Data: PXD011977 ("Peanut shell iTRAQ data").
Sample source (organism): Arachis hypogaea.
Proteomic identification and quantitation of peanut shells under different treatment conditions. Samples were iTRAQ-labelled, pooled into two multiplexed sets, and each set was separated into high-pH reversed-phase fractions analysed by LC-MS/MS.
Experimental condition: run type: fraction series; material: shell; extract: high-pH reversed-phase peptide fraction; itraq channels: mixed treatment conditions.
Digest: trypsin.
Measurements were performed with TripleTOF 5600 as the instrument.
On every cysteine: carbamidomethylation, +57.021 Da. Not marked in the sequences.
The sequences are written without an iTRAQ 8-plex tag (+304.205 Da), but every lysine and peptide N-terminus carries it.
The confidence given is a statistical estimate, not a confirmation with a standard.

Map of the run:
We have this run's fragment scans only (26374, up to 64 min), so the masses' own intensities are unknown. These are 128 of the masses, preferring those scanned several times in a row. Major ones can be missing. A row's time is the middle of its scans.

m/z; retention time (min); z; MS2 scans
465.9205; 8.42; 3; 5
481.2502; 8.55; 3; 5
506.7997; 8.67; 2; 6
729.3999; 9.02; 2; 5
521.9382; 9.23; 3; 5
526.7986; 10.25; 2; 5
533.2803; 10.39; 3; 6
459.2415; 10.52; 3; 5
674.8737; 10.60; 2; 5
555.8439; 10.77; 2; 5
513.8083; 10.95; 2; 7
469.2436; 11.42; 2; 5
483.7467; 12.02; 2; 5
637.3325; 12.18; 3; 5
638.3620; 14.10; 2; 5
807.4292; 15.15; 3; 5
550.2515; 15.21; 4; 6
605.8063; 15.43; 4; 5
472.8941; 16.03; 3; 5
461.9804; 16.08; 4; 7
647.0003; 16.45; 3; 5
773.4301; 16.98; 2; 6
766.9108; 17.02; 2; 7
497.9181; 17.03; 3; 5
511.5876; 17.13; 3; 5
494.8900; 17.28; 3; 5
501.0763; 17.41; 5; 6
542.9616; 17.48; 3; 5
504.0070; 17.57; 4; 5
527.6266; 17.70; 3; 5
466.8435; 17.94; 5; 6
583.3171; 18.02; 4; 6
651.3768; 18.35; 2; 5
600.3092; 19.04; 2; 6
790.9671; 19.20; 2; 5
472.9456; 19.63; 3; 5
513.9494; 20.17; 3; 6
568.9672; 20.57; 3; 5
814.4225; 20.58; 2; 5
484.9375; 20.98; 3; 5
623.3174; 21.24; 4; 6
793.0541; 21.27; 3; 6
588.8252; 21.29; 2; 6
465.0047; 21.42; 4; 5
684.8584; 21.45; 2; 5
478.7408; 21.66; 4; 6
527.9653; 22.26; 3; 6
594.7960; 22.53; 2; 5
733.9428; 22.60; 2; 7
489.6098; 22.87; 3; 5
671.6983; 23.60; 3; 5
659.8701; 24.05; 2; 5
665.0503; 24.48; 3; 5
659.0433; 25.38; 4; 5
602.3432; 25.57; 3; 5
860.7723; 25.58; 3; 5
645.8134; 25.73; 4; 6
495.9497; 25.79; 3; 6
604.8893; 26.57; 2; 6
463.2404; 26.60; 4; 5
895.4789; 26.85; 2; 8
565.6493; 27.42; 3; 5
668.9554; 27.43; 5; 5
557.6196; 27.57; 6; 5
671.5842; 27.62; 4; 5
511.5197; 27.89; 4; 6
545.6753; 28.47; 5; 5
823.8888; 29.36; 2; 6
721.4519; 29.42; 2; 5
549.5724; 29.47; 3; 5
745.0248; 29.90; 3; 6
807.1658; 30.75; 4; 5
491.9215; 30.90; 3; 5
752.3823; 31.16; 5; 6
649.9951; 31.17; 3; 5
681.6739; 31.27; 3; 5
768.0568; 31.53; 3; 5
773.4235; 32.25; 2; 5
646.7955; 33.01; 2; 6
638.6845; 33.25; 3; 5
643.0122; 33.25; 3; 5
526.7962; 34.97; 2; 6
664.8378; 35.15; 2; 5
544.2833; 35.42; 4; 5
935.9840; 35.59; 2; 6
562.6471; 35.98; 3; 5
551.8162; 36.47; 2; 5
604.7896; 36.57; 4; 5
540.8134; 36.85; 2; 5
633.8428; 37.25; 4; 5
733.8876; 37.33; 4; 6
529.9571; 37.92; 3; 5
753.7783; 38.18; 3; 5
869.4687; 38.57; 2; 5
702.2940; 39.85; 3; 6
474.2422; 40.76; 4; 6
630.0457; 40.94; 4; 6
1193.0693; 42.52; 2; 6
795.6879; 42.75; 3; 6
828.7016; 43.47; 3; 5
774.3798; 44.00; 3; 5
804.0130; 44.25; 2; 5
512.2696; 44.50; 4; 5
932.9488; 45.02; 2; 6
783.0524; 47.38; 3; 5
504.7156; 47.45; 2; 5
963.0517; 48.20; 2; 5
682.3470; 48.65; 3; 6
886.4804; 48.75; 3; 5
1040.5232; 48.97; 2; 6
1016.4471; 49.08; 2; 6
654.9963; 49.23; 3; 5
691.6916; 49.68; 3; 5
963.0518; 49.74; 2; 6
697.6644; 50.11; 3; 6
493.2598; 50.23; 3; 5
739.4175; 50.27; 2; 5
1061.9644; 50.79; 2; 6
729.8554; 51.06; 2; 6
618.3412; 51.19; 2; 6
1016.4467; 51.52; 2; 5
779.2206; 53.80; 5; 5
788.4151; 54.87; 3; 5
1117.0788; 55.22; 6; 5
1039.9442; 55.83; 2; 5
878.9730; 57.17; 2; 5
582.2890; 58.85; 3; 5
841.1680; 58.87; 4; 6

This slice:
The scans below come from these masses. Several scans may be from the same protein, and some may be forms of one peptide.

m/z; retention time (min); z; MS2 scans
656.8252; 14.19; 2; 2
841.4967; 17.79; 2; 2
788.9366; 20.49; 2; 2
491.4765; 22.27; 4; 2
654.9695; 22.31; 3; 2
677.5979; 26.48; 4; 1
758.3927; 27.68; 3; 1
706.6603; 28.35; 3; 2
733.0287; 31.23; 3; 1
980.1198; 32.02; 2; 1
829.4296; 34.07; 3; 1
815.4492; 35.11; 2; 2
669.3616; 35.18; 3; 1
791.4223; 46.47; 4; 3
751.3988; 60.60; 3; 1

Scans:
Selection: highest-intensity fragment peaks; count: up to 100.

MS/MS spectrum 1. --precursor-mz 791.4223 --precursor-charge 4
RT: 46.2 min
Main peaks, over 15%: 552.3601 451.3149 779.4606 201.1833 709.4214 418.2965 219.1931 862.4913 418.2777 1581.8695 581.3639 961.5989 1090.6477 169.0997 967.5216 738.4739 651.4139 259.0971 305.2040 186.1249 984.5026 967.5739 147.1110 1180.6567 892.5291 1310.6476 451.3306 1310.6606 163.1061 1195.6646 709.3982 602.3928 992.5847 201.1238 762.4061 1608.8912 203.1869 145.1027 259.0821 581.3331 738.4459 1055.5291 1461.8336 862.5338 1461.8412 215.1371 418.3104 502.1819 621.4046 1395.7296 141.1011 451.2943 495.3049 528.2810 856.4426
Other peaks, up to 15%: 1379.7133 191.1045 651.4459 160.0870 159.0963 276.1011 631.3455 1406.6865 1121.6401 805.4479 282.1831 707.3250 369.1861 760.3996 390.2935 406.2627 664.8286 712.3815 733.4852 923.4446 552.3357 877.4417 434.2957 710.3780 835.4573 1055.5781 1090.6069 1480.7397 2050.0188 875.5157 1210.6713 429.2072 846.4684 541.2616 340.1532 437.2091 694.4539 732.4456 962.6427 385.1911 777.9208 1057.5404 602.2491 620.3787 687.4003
Hits:
  LYQM(+15.99)QAN(+0.98)GTLLFPAINVNDSVTK (0.90)
From: Adenosylhomocysteinase (Ahy_B03g061767, A0A444ZRU7)
Marked peaks:
ion	m/z
internal-PAI	282.1831
b1	418.2965
y1-NH3	434.2957
y1	451.3149
y2	552.3601
b2	581.3639
y3	651.4459
b3	709.4214
y4	738.4739
b4	856.4426
y6	967.5216
b5	984.5026
b6	1055.5291
y8	1180.6567
b9-H2O	1310.6476
y11	1461.8336
y12	1608.8912

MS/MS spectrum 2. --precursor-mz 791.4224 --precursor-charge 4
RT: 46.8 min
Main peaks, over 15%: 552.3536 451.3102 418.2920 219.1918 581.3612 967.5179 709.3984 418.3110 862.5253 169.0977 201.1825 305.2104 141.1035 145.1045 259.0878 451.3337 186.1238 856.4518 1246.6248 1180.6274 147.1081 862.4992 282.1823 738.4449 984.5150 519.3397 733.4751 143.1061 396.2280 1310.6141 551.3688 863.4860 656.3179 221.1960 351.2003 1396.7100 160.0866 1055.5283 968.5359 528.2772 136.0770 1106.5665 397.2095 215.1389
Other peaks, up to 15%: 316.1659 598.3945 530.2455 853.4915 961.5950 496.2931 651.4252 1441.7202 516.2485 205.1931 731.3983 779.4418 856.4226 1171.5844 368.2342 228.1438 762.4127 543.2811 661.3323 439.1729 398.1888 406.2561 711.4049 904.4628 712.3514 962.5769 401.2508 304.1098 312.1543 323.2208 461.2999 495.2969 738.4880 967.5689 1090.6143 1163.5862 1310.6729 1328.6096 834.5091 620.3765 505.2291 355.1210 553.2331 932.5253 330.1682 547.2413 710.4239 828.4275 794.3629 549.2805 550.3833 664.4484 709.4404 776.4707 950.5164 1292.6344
The same precursor as scan 1. Shared peaks include scan 1's b1, b2, b4, b5, b6, y1, y2 and y6.
Hits:
  LYQM(+15.99)QAN(+0.98)GTLLFPAINVNDSVTK (0.90)
From: Adenosylhomocysteinase (Ahy_B03g061767, A0A444ZRU7)
Marked peaks:
ion	m/z
immonium Y	136.0770
cleaved tag	305.2104
b1	418.2920
y1	451.3102
y2	552.3536
b2	581.3612
y3	651.4252
b3	709.3984
y11^2	731.3983
y5	853.4915
b4	856.4518
y6-NH3	950.5164
y6	967.5179
y15^2	968.5359
b5	984.5150
b6	1055.5283
b7-CH4SO	1106.5665
b8-CH4SO	1163.5862
y8	1180.6274
b9-H2O	1310.6141
b9	1328.6096
b10	1441.7202

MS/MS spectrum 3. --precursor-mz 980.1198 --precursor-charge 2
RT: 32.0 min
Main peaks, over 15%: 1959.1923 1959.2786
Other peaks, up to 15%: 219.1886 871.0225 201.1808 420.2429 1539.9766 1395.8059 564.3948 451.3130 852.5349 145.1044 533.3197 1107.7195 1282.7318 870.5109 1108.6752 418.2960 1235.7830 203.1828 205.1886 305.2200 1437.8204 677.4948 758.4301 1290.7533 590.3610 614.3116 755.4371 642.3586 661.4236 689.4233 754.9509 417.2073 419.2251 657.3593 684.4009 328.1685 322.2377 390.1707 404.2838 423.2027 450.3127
Hits:
  DKPFWIIK (0.95)
From: Cysteine proteinase (Ahy_B06g079858, A0A444YGD5)
Marked peaks:
ion	m/z
b1	420.2429
y1	451.3130
y2	564.3948
y3	677.4948
b6-H2O^2	689.4233
b7^2	754.9509
b2	852.5349
b5	1282.7318
b6	1395.8059
y7	1539.9766

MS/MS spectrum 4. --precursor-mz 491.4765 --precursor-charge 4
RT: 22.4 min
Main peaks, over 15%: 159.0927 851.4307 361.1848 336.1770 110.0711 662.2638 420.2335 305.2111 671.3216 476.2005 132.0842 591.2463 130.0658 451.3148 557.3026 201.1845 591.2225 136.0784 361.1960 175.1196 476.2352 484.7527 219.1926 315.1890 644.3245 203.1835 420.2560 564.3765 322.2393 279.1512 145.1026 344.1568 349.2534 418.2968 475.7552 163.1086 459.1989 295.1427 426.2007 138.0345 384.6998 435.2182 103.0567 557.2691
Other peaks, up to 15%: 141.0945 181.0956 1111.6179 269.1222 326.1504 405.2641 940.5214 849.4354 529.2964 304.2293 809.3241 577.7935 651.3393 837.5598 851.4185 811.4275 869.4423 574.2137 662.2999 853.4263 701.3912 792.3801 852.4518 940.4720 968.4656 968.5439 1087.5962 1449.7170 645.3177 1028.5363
Hits:
  DHNPTVWFADN(+0.98)GER (0.99)
From: Eukaryotic translation initiation factor 3 subunit I (Ahy_B03g061977, A0A444ZSN4)
Marked peaks:
ion	m/z
immonium H	110.0711
immonium W	159.0927
y1	175.1196
y3^2	181.0956
b2^2	279.1512
cleaved tag	305.2111
b3^2	336.1770
y3-NH3	344.1568
y3	361.1848
b4^2	384.6998
b1	420.2335
b5^2	435.2182
b6-H2O^2	475.7552
y4	476.2005
b6^2	484.7527
a2	529.2964
b2	557.3026
y5-NH3	574.2137
b7^2	577.7935
y5	591.2463
b8^2	651.3393
y6	662.2638
b5-H2O	851.4307
b5	869.4423

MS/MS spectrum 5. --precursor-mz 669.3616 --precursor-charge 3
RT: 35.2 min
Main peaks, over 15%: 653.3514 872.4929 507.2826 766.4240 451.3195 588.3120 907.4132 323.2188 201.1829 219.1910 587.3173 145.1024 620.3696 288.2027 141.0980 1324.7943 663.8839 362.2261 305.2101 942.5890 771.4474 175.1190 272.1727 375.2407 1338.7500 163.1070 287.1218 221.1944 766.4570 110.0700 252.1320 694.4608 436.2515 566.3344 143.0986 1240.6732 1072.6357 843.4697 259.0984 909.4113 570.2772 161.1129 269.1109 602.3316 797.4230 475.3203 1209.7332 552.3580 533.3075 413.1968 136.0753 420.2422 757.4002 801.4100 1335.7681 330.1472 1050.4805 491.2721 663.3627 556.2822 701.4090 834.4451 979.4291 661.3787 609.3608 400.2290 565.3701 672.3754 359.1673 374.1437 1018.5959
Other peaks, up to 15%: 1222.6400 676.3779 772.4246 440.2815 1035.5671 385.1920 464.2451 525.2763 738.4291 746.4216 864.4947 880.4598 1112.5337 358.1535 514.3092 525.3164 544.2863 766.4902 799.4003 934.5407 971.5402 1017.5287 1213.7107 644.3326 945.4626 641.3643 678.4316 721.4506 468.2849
Hits:
  GYQLPATVTALPDVTR (0.98)
From: Uncharacterized protein (Ahy_B03g062947, A0A444ZVV0)
Marked peaks:
ion	m/z
immonium Y	136.0753
y1	175.1190
y3	375.2407
b2-H2O	507.2826
y5-NH3	570.2772
y5	587.3173
b3	653.3514
p-H2O^3	663.3627
y7	771.4474
y8	872.4929
b6	934.5407
y9	971.5402
b7	1035.5671
y12	1240.6732
y13-H2O	1335.7681

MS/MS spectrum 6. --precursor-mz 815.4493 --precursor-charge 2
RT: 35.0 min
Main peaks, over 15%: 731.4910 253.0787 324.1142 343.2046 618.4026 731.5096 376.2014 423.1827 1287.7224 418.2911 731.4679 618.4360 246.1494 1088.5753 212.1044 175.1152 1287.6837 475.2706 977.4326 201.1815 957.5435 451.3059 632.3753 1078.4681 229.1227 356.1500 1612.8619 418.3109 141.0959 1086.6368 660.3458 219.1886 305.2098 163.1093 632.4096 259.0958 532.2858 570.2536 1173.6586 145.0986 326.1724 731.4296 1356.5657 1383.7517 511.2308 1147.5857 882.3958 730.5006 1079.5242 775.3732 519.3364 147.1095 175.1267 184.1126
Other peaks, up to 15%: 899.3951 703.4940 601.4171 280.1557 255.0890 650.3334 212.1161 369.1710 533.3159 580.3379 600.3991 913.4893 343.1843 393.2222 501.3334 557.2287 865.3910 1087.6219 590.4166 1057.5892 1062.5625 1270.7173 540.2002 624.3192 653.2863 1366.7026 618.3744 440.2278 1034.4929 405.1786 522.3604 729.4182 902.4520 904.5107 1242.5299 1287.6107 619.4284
Hits:
  LTVIPEESNPNI (0.99)
From: PDZ domain-containing protein (Ahy_A06g027384, A0A445CNG7)
Marked peaks:
ion	m/z
y2-NH3	229.1227
y2	246.1494
cleaved tag	305.2098
y3-NH3	326.1724
b1	418.2911
b2-H2O	501.3334
b2	519.3364
a3	590.4166
b3-H2O	600.3991
b3	618.4026
a4	703.4940
b4	731.4910
y8-NH3	882.3958
y8	899.3951
b7	1086.6368
b8	1173.6586
b9	1287.7224

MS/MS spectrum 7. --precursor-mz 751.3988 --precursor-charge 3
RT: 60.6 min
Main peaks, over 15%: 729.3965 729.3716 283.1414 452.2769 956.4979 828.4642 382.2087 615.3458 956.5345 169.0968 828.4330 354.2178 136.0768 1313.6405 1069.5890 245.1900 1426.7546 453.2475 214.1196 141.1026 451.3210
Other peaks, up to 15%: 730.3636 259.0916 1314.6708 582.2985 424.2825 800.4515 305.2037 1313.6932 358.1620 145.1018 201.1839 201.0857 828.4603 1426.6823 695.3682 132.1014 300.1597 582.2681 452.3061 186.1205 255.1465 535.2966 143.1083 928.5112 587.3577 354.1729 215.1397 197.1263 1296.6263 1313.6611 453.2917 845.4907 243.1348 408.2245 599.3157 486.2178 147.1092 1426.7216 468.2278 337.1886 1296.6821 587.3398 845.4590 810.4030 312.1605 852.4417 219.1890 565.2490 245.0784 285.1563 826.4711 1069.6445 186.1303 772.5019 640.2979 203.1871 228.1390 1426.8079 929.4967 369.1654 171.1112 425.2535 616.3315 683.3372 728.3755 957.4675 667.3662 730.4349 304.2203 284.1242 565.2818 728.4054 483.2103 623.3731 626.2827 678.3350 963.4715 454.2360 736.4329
Hits:
  FYNVQIEDLPANVAELL (0.99)
From: a variant or close relative of RNA helicase (Ahy_A07g036260, A0A445CFQ1)
Marked peaks:
ion	m/z
y1	132.1014
immonium Y	136.0768
y2	245.1900
internal-PAN	283.1414
internal-ANV	285.1563
internal-IED	358.1620
internal-PANV	382.2087
a1	424.2825
b1	452.2769
internal-PANVA	453.2475
internal-QIED	486.2178
a2	587.3577
b2	615.3458
b3	729.3965
y8	826.4711
b4	828.4603
b5	956.4979
b6	1069.5890
b8-NH3	1296.6263
y12	1296.6821
b8	1313.6611
b9	1426.7546

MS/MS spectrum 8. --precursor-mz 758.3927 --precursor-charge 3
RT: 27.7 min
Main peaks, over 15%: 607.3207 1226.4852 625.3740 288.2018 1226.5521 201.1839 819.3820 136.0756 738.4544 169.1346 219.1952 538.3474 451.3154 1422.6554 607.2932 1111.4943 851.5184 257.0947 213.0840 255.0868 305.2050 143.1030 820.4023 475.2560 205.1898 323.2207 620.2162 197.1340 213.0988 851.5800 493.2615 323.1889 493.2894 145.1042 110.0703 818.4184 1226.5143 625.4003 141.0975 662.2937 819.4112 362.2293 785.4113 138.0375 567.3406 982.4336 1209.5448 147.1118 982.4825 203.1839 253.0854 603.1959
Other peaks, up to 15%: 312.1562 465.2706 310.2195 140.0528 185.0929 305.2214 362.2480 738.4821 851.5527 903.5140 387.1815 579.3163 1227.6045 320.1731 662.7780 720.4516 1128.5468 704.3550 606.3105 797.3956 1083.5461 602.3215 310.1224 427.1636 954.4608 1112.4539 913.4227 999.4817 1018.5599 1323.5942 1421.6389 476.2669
Hits:
  GMNPDYEDPVILSSK (0.99)
From: 60S ribosomal protein L6 (Ahy_B06g084108, A0A444YQZ9)
Marked peaks:
ion	m/z
immonium Y	136.0756
internal-DPV	312.1562
b1	362.2293
y1	451.3154
a2	465.2706
b2-H2O	475.2560
y2	538.3474
a3	579.3163
b3	607.3207
internal-PDYED	620.2162
y3	625.3740
b4	704.3550
y4-H2O	720.4516
y4	738.4544
y11^2	785.4113
b5	819.4112
y5	851.5527
b7	1111.4943
b8	1226.5143
b9	1323.5942
b10	1422.6554

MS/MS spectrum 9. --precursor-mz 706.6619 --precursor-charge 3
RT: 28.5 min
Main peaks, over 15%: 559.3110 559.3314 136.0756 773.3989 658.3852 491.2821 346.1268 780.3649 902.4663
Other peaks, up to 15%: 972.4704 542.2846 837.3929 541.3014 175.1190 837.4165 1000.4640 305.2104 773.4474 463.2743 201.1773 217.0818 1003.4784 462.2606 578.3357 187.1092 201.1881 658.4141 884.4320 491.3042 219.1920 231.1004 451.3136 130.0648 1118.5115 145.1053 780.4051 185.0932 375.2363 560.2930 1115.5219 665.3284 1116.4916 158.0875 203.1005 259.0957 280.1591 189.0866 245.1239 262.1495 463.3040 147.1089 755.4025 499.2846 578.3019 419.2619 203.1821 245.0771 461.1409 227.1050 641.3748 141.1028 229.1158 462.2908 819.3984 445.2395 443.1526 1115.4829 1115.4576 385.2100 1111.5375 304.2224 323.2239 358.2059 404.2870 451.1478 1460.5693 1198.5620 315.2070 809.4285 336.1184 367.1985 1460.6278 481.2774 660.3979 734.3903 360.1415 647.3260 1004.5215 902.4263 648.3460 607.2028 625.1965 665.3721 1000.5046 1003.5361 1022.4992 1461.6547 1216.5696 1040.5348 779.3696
Hits:
  WSSN(+0.98)GYDTEDVPSLSR (0.95)
From: Protein SIEVE ELEMENT OCCLUSION B (Ahy_B09g097957, A0A444XQB3)
Marked peaks:
ion	m/z
immonium Y	136.0756
y1	175.1190
y2-NH3	245.1239
y2	262.1495
y5^2	280.1591
cleaved tag	305.2104
internal-N(+0.98)GY	336.1184
y3-NH3	358.2059
y3	375.2363
y4-NH3	445.2395
y4	462.2606
a1	463.3040
b1	491.2821
y5-H2O	541.3014
y5-NH3	542.2846
y5	559.3110
y6	658.3852
y7-H2O	755.4025
y7	773.3989
b4	780.3649
b5-H2O	819.3984
b5	837.3929
y8-H2O	884.4320
y8	902.4663
a6	972.4704
b6	1000.4640
b7	1115.4829
y10	1118.5115
b10	1460.6278

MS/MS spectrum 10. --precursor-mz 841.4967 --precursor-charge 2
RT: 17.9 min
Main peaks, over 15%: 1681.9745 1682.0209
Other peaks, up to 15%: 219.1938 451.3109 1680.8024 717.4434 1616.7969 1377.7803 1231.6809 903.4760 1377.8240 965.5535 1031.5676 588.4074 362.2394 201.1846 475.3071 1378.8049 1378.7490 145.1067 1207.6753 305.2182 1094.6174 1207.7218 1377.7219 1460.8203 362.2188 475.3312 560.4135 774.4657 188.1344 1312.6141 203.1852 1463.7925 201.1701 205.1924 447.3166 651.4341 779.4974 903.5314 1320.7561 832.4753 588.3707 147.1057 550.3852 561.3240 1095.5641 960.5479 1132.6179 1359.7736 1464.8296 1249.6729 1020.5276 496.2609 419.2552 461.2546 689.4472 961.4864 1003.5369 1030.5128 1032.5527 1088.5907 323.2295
Hits:
  GLLEGEGATVK (0.99)
From: Uncharacterized protein (Ahy_A09g045906, A0A445BNE7)
Marked peaks:
ion	m/z
b1	362.2394
a2	447.3166
y1	451.3109
y2	550.3852
a3	560.4135
b3	588.4074
y3	651.4341
a4	689.4472
b4	717.4434
b5	774.4657
y5	779.4974
b7	960.5479
y7	965.5535
b8	1031.5676
y8	1094.6174
b9	1132.6179
y9	1207.6753
b10	1231.6809
y10	1320.7561

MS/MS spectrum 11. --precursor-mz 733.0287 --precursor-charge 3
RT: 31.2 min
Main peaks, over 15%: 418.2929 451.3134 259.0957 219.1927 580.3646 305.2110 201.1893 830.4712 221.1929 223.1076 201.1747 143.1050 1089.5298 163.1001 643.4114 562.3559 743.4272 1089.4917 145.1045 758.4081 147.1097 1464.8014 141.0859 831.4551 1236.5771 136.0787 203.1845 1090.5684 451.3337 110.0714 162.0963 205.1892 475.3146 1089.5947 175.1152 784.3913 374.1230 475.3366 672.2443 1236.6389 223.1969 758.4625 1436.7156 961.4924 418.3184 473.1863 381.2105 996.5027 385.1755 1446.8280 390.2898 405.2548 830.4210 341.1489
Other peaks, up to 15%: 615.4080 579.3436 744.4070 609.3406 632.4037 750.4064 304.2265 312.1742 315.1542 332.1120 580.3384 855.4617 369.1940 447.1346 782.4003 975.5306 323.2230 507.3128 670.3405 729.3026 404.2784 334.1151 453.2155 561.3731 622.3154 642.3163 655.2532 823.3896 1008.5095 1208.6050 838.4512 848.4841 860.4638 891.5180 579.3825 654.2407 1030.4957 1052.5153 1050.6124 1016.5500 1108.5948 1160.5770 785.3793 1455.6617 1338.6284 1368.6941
Hits:
  IGPADTDDFMSYEK (0.99)
From: Purple acid phosphatase (Ahy_A08g040208, A0A445BYH7)
Marked peaks:
ion	m/z
cleaved tag	305.2110
b1	418.2929
internal-DTDD	447.1346
y1	451.3134
b2	475.3146
y2-H2O	562.3559
y2	580.3646
b4	643.4114
y3	743.4272
y4	830.4712
y5	961.4924
b8	1089.5298
y6-H2O	1090.5684
y8	1338.6284

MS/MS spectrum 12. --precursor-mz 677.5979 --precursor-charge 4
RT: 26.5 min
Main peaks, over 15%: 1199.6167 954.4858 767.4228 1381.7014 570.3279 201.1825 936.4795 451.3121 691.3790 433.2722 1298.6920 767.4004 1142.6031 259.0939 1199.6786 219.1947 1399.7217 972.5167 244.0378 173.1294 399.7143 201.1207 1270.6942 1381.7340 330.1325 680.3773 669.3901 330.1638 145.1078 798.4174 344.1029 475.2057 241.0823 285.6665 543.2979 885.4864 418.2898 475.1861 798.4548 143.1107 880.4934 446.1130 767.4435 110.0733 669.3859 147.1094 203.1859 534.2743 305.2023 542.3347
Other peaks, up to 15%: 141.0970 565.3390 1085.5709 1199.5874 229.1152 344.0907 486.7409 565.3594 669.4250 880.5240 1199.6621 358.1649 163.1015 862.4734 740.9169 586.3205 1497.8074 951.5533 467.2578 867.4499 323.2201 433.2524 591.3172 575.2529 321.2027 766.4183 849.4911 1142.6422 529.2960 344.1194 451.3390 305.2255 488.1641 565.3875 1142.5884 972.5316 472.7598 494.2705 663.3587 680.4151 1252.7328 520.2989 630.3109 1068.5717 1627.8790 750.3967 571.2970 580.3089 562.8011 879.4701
Hits:
  SMSRTVSQLSHHTDANLSK (0.50)
From: Protein phosphatase 1 regulatory subunit pprA (Ahy_A07g033502, A0A445C9J2), if the peptide is right
Marked peaks:
ion	m/z
immonium H	110.0733
y1	451.3121
y8-H2O^2	586.3205
b8^2	591.3172
b10^2	691.3790
b4	766.4183
b5	867.4499
b14^2	936.4795
y6	951.5533
b17^2	1085.5709
b10	1381.7340

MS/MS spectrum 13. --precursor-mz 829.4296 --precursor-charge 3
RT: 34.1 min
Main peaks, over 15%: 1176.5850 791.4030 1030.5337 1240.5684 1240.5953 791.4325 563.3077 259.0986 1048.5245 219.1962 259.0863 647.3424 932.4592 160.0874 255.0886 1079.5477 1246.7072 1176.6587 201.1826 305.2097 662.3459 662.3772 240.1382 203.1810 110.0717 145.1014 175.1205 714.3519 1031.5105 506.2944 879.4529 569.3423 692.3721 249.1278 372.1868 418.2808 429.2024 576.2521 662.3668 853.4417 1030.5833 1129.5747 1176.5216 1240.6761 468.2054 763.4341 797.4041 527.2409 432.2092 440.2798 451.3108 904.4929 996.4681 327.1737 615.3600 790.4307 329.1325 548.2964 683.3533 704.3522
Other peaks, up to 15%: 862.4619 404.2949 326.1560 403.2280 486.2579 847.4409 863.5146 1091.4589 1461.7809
Hits:
  SGGGVELGSVVPFTTM(+15.99)QSAVSR (0.90)
From: Dihydrolipoamide acetyltransferase component of pyruvate dehydrogenase complex (Ahy_B09g099147, A0A444XTX5)
Marked peaks:
ion	m/z
y1	175.1205
cleaved tag	305.2097
b3	506.2944
b4	563.3077
y6	647.3424
b5	662.3772
b6	791.4325
b7	904.4929
y9	996.4681
b9-H2O	1030.5337
y10-CH4SO	1079.5477
y11	1240.5953
b11	1246.7072

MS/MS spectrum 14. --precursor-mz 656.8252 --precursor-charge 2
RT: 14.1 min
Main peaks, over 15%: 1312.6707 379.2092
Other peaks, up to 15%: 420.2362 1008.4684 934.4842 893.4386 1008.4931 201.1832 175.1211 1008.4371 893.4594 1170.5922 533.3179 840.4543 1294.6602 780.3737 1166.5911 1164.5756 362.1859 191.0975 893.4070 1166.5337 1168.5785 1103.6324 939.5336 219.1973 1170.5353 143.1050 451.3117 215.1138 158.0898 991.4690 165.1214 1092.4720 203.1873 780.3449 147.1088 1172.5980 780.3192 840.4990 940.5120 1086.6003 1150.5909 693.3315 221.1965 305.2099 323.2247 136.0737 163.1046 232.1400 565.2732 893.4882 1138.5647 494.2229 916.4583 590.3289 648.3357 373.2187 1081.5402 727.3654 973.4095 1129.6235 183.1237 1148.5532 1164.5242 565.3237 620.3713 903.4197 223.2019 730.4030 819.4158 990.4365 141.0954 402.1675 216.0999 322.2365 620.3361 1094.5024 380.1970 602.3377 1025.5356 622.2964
Hits:
  DLSQADFGR (0.99)
From: Adenosylhomocysteinase (Ahy_B03g061767, A0A444ZRU7)
Marked peaks:
ion	m/z
y1-NH3	158.0898
y1	175.1211
y2-NH3	215.1138
y2	232.1400
cleaved tag	305.2099
y3-NH3	362.1859
y3	379.2092
b1	420.2362
b2	533.3179
y5	565.2732
b3-H2O	602.3377
p-NH3^2	648.3357
y6	693.3315
b4-H2O	730.4030
y7	780.3737
y8	893.4386
b6-H2O	916.4583
b6	934.4842
b7	1081.5402
b8	1138.5647
p	1312.6707

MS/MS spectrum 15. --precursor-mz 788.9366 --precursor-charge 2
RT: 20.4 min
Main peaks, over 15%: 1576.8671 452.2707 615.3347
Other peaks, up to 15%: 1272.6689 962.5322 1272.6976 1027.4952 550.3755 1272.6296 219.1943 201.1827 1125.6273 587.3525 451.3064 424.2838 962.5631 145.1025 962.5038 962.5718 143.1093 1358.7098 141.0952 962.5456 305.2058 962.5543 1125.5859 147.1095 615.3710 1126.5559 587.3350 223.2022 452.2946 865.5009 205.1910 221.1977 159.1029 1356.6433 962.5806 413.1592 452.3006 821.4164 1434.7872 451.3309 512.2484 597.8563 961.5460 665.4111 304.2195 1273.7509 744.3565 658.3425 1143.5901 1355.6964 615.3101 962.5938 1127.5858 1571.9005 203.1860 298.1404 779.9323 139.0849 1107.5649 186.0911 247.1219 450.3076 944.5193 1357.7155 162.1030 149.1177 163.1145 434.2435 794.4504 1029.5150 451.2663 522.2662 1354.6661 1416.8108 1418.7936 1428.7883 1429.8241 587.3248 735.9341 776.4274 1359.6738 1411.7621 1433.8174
Hits:
  FYPAEDVK (0.99)
From: 60S ribosomal protein L6 (Ahy_B06g084108, A0A444YQZ9)
Marked peaks:
ion	m/z
a1	424.2838
b1	452.2707
y2	550.3755
a2	587.3525
b2	615.3347
y3	665.4111
y4-H2O	776.4274
p-H2O^2	779.9323
y4	794.4504
y5	865.5009
y6-H2O	944.5193
y6	962.5456
b6	1027.4952
y7	1125.6273
b7	1126.5559
p	1576.8671

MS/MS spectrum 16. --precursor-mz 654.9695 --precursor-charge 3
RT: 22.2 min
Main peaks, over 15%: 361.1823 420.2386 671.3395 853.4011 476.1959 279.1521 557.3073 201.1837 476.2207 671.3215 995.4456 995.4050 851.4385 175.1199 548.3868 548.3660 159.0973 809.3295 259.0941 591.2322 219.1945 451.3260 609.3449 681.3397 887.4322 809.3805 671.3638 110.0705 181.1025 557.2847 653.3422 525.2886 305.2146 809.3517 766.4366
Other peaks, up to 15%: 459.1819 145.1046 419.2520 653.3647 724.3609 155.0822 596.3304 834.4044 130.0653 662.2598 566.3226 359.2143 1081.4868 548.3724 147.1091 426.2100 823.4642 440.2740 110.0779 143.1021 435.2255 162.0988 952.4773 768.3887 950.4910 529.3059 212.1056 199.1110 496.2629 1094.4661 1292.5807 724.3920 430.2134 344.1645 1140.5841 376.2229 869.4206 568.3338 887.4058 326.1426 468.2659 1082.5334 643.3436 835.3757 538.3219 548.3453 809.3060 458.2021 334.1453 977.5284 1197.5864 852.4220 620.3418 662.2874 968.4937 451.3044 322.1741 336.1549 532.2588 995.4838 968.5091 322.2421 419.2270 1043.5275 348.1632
The same neutral mass as scan 4, at another charge and at about the same time. Recurring here: scan 4's b1, b2, b2^2, b5^2, y1, y3 and y5.
Hits:
  DHNPTVWFADN(+0.98)GER (0.99)
From: Eukaryotic translation initiation factor 3 subunit I (Ahy_B03g061977, A0A444ZSN4)
Marked peaks:
ion	m/z
immonium H	110.0705
y1	175.1199
b2^2	279.1521
cleaved tag	305.2146
y3	361.1823
b1	420.2386
b5^2	435.2255
y4-H2O	458.2021
y4-NH3	459.1819
a2	529.3059
b2	557.3073
y5	591.2322
a3	643.3436
b3-H2O	653.3422
b3	671.3395
b4	768.3887
y7	809.3517
b5-H2O	851.4385
b5-NH3	852.4220
b6-H2O	950.4910
b6	968.5091
y8	995.4050
y11	1292.5807

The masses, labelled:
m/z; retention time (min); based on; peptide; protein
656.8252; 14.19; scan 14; DLSQADFGR; Adenosylhomocysteinase (A0A444ZRU7)
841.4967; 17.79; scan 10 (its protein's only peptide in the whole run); GLLEGEGATVK; Uncharacterized protein (A0A445BNE7) (rests on one peptide)
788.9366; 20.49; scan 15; FYPAEDVK; 60S ribosomal protein L6 (A0A444YQZ9)
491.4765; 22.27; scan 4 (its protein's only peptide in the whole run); DHNPTVWFADN(+0.98)GER; Eukaryotic translation initiation factor 3 subunit I (A0A444ZSN4) (rests on one peptide)
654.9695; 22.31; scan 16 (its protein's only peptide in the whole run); DHNPTVWFADN(+0.98)GER; Eukaryotic translation initiation factor 3 subunit I (A0A444ZSN4) (rests on one peptide)
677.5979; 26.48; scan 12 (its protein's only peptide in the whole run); SMSRTVSQLSHHTDANLSK (only a guess); Protein phosphatase 1 regulatory subunit pprA (A0A445C9J2), if the peptide is right (rests on one peptide)
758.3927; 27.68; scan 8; GMNPDYEDPVILSSK; 60S ribosomal protein L6 (A0A444YQZ9)
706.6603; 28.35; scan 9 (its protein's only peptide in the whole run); WSSN(+0.98)GYDTEDVPSLSR; Protein SIEVE ELEMENT OCCLUSION B (A0A444XQB3) (rests on one peptide)
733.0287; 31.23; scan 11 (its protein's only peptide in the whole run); IGPADTDDFMSYEK; Purple acid phosphatase (A0A445BYH7) (rests on one peptide)
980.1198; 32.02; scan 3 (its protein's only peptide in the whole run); DKPFWIIK; Cysteine proteinase (A0A444YGD5) (rests on one peptide)
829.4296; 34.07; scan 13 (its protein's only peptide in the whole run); SGGGVELGSVVPFTTM(+15.99)QSAVSR; Dihydrolipoamide acetyltransferase component of pyruvate dehydrogenase complex (A0A444XTX5) (rests on one peptide)
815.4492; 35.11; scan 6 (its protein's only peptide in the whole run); LTVIPEESNPNI; PDZ domain-containing protein (A0A445CNG7) (rests on one peptide)
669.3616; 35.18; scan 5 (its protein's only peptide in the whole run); GYQLPATVTALPDVTR; Uncharacterized protein (A0A444ZVV0) (rests on one peptide)
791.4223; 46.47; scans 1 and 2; LYQM(+15.99)QAN(+0.98)GTLLFPAINVNDSVTK; Adenosylhomocysteinase (A0A444ZRU7)
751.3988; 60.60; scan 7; FYNVQIEDLPANVAELL; a variant or close relative of RNA helicase (A0A445CFQ1)

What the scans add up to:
- Scans 1, 2 and 14: 2 peptides of Adenosylhomocysteinase (Ahy_B03g061767, A0A444ZRU7). These scans cover residues 18-26 and 213-235 of its 485 residues.
- Scans 8 and 15: 2 peptides of 60S ribosomal protein L6 (Ahy_B06g084108, A0A444YQZ9). These scans cover residues 65-72 and 469-483 of its 534 residues.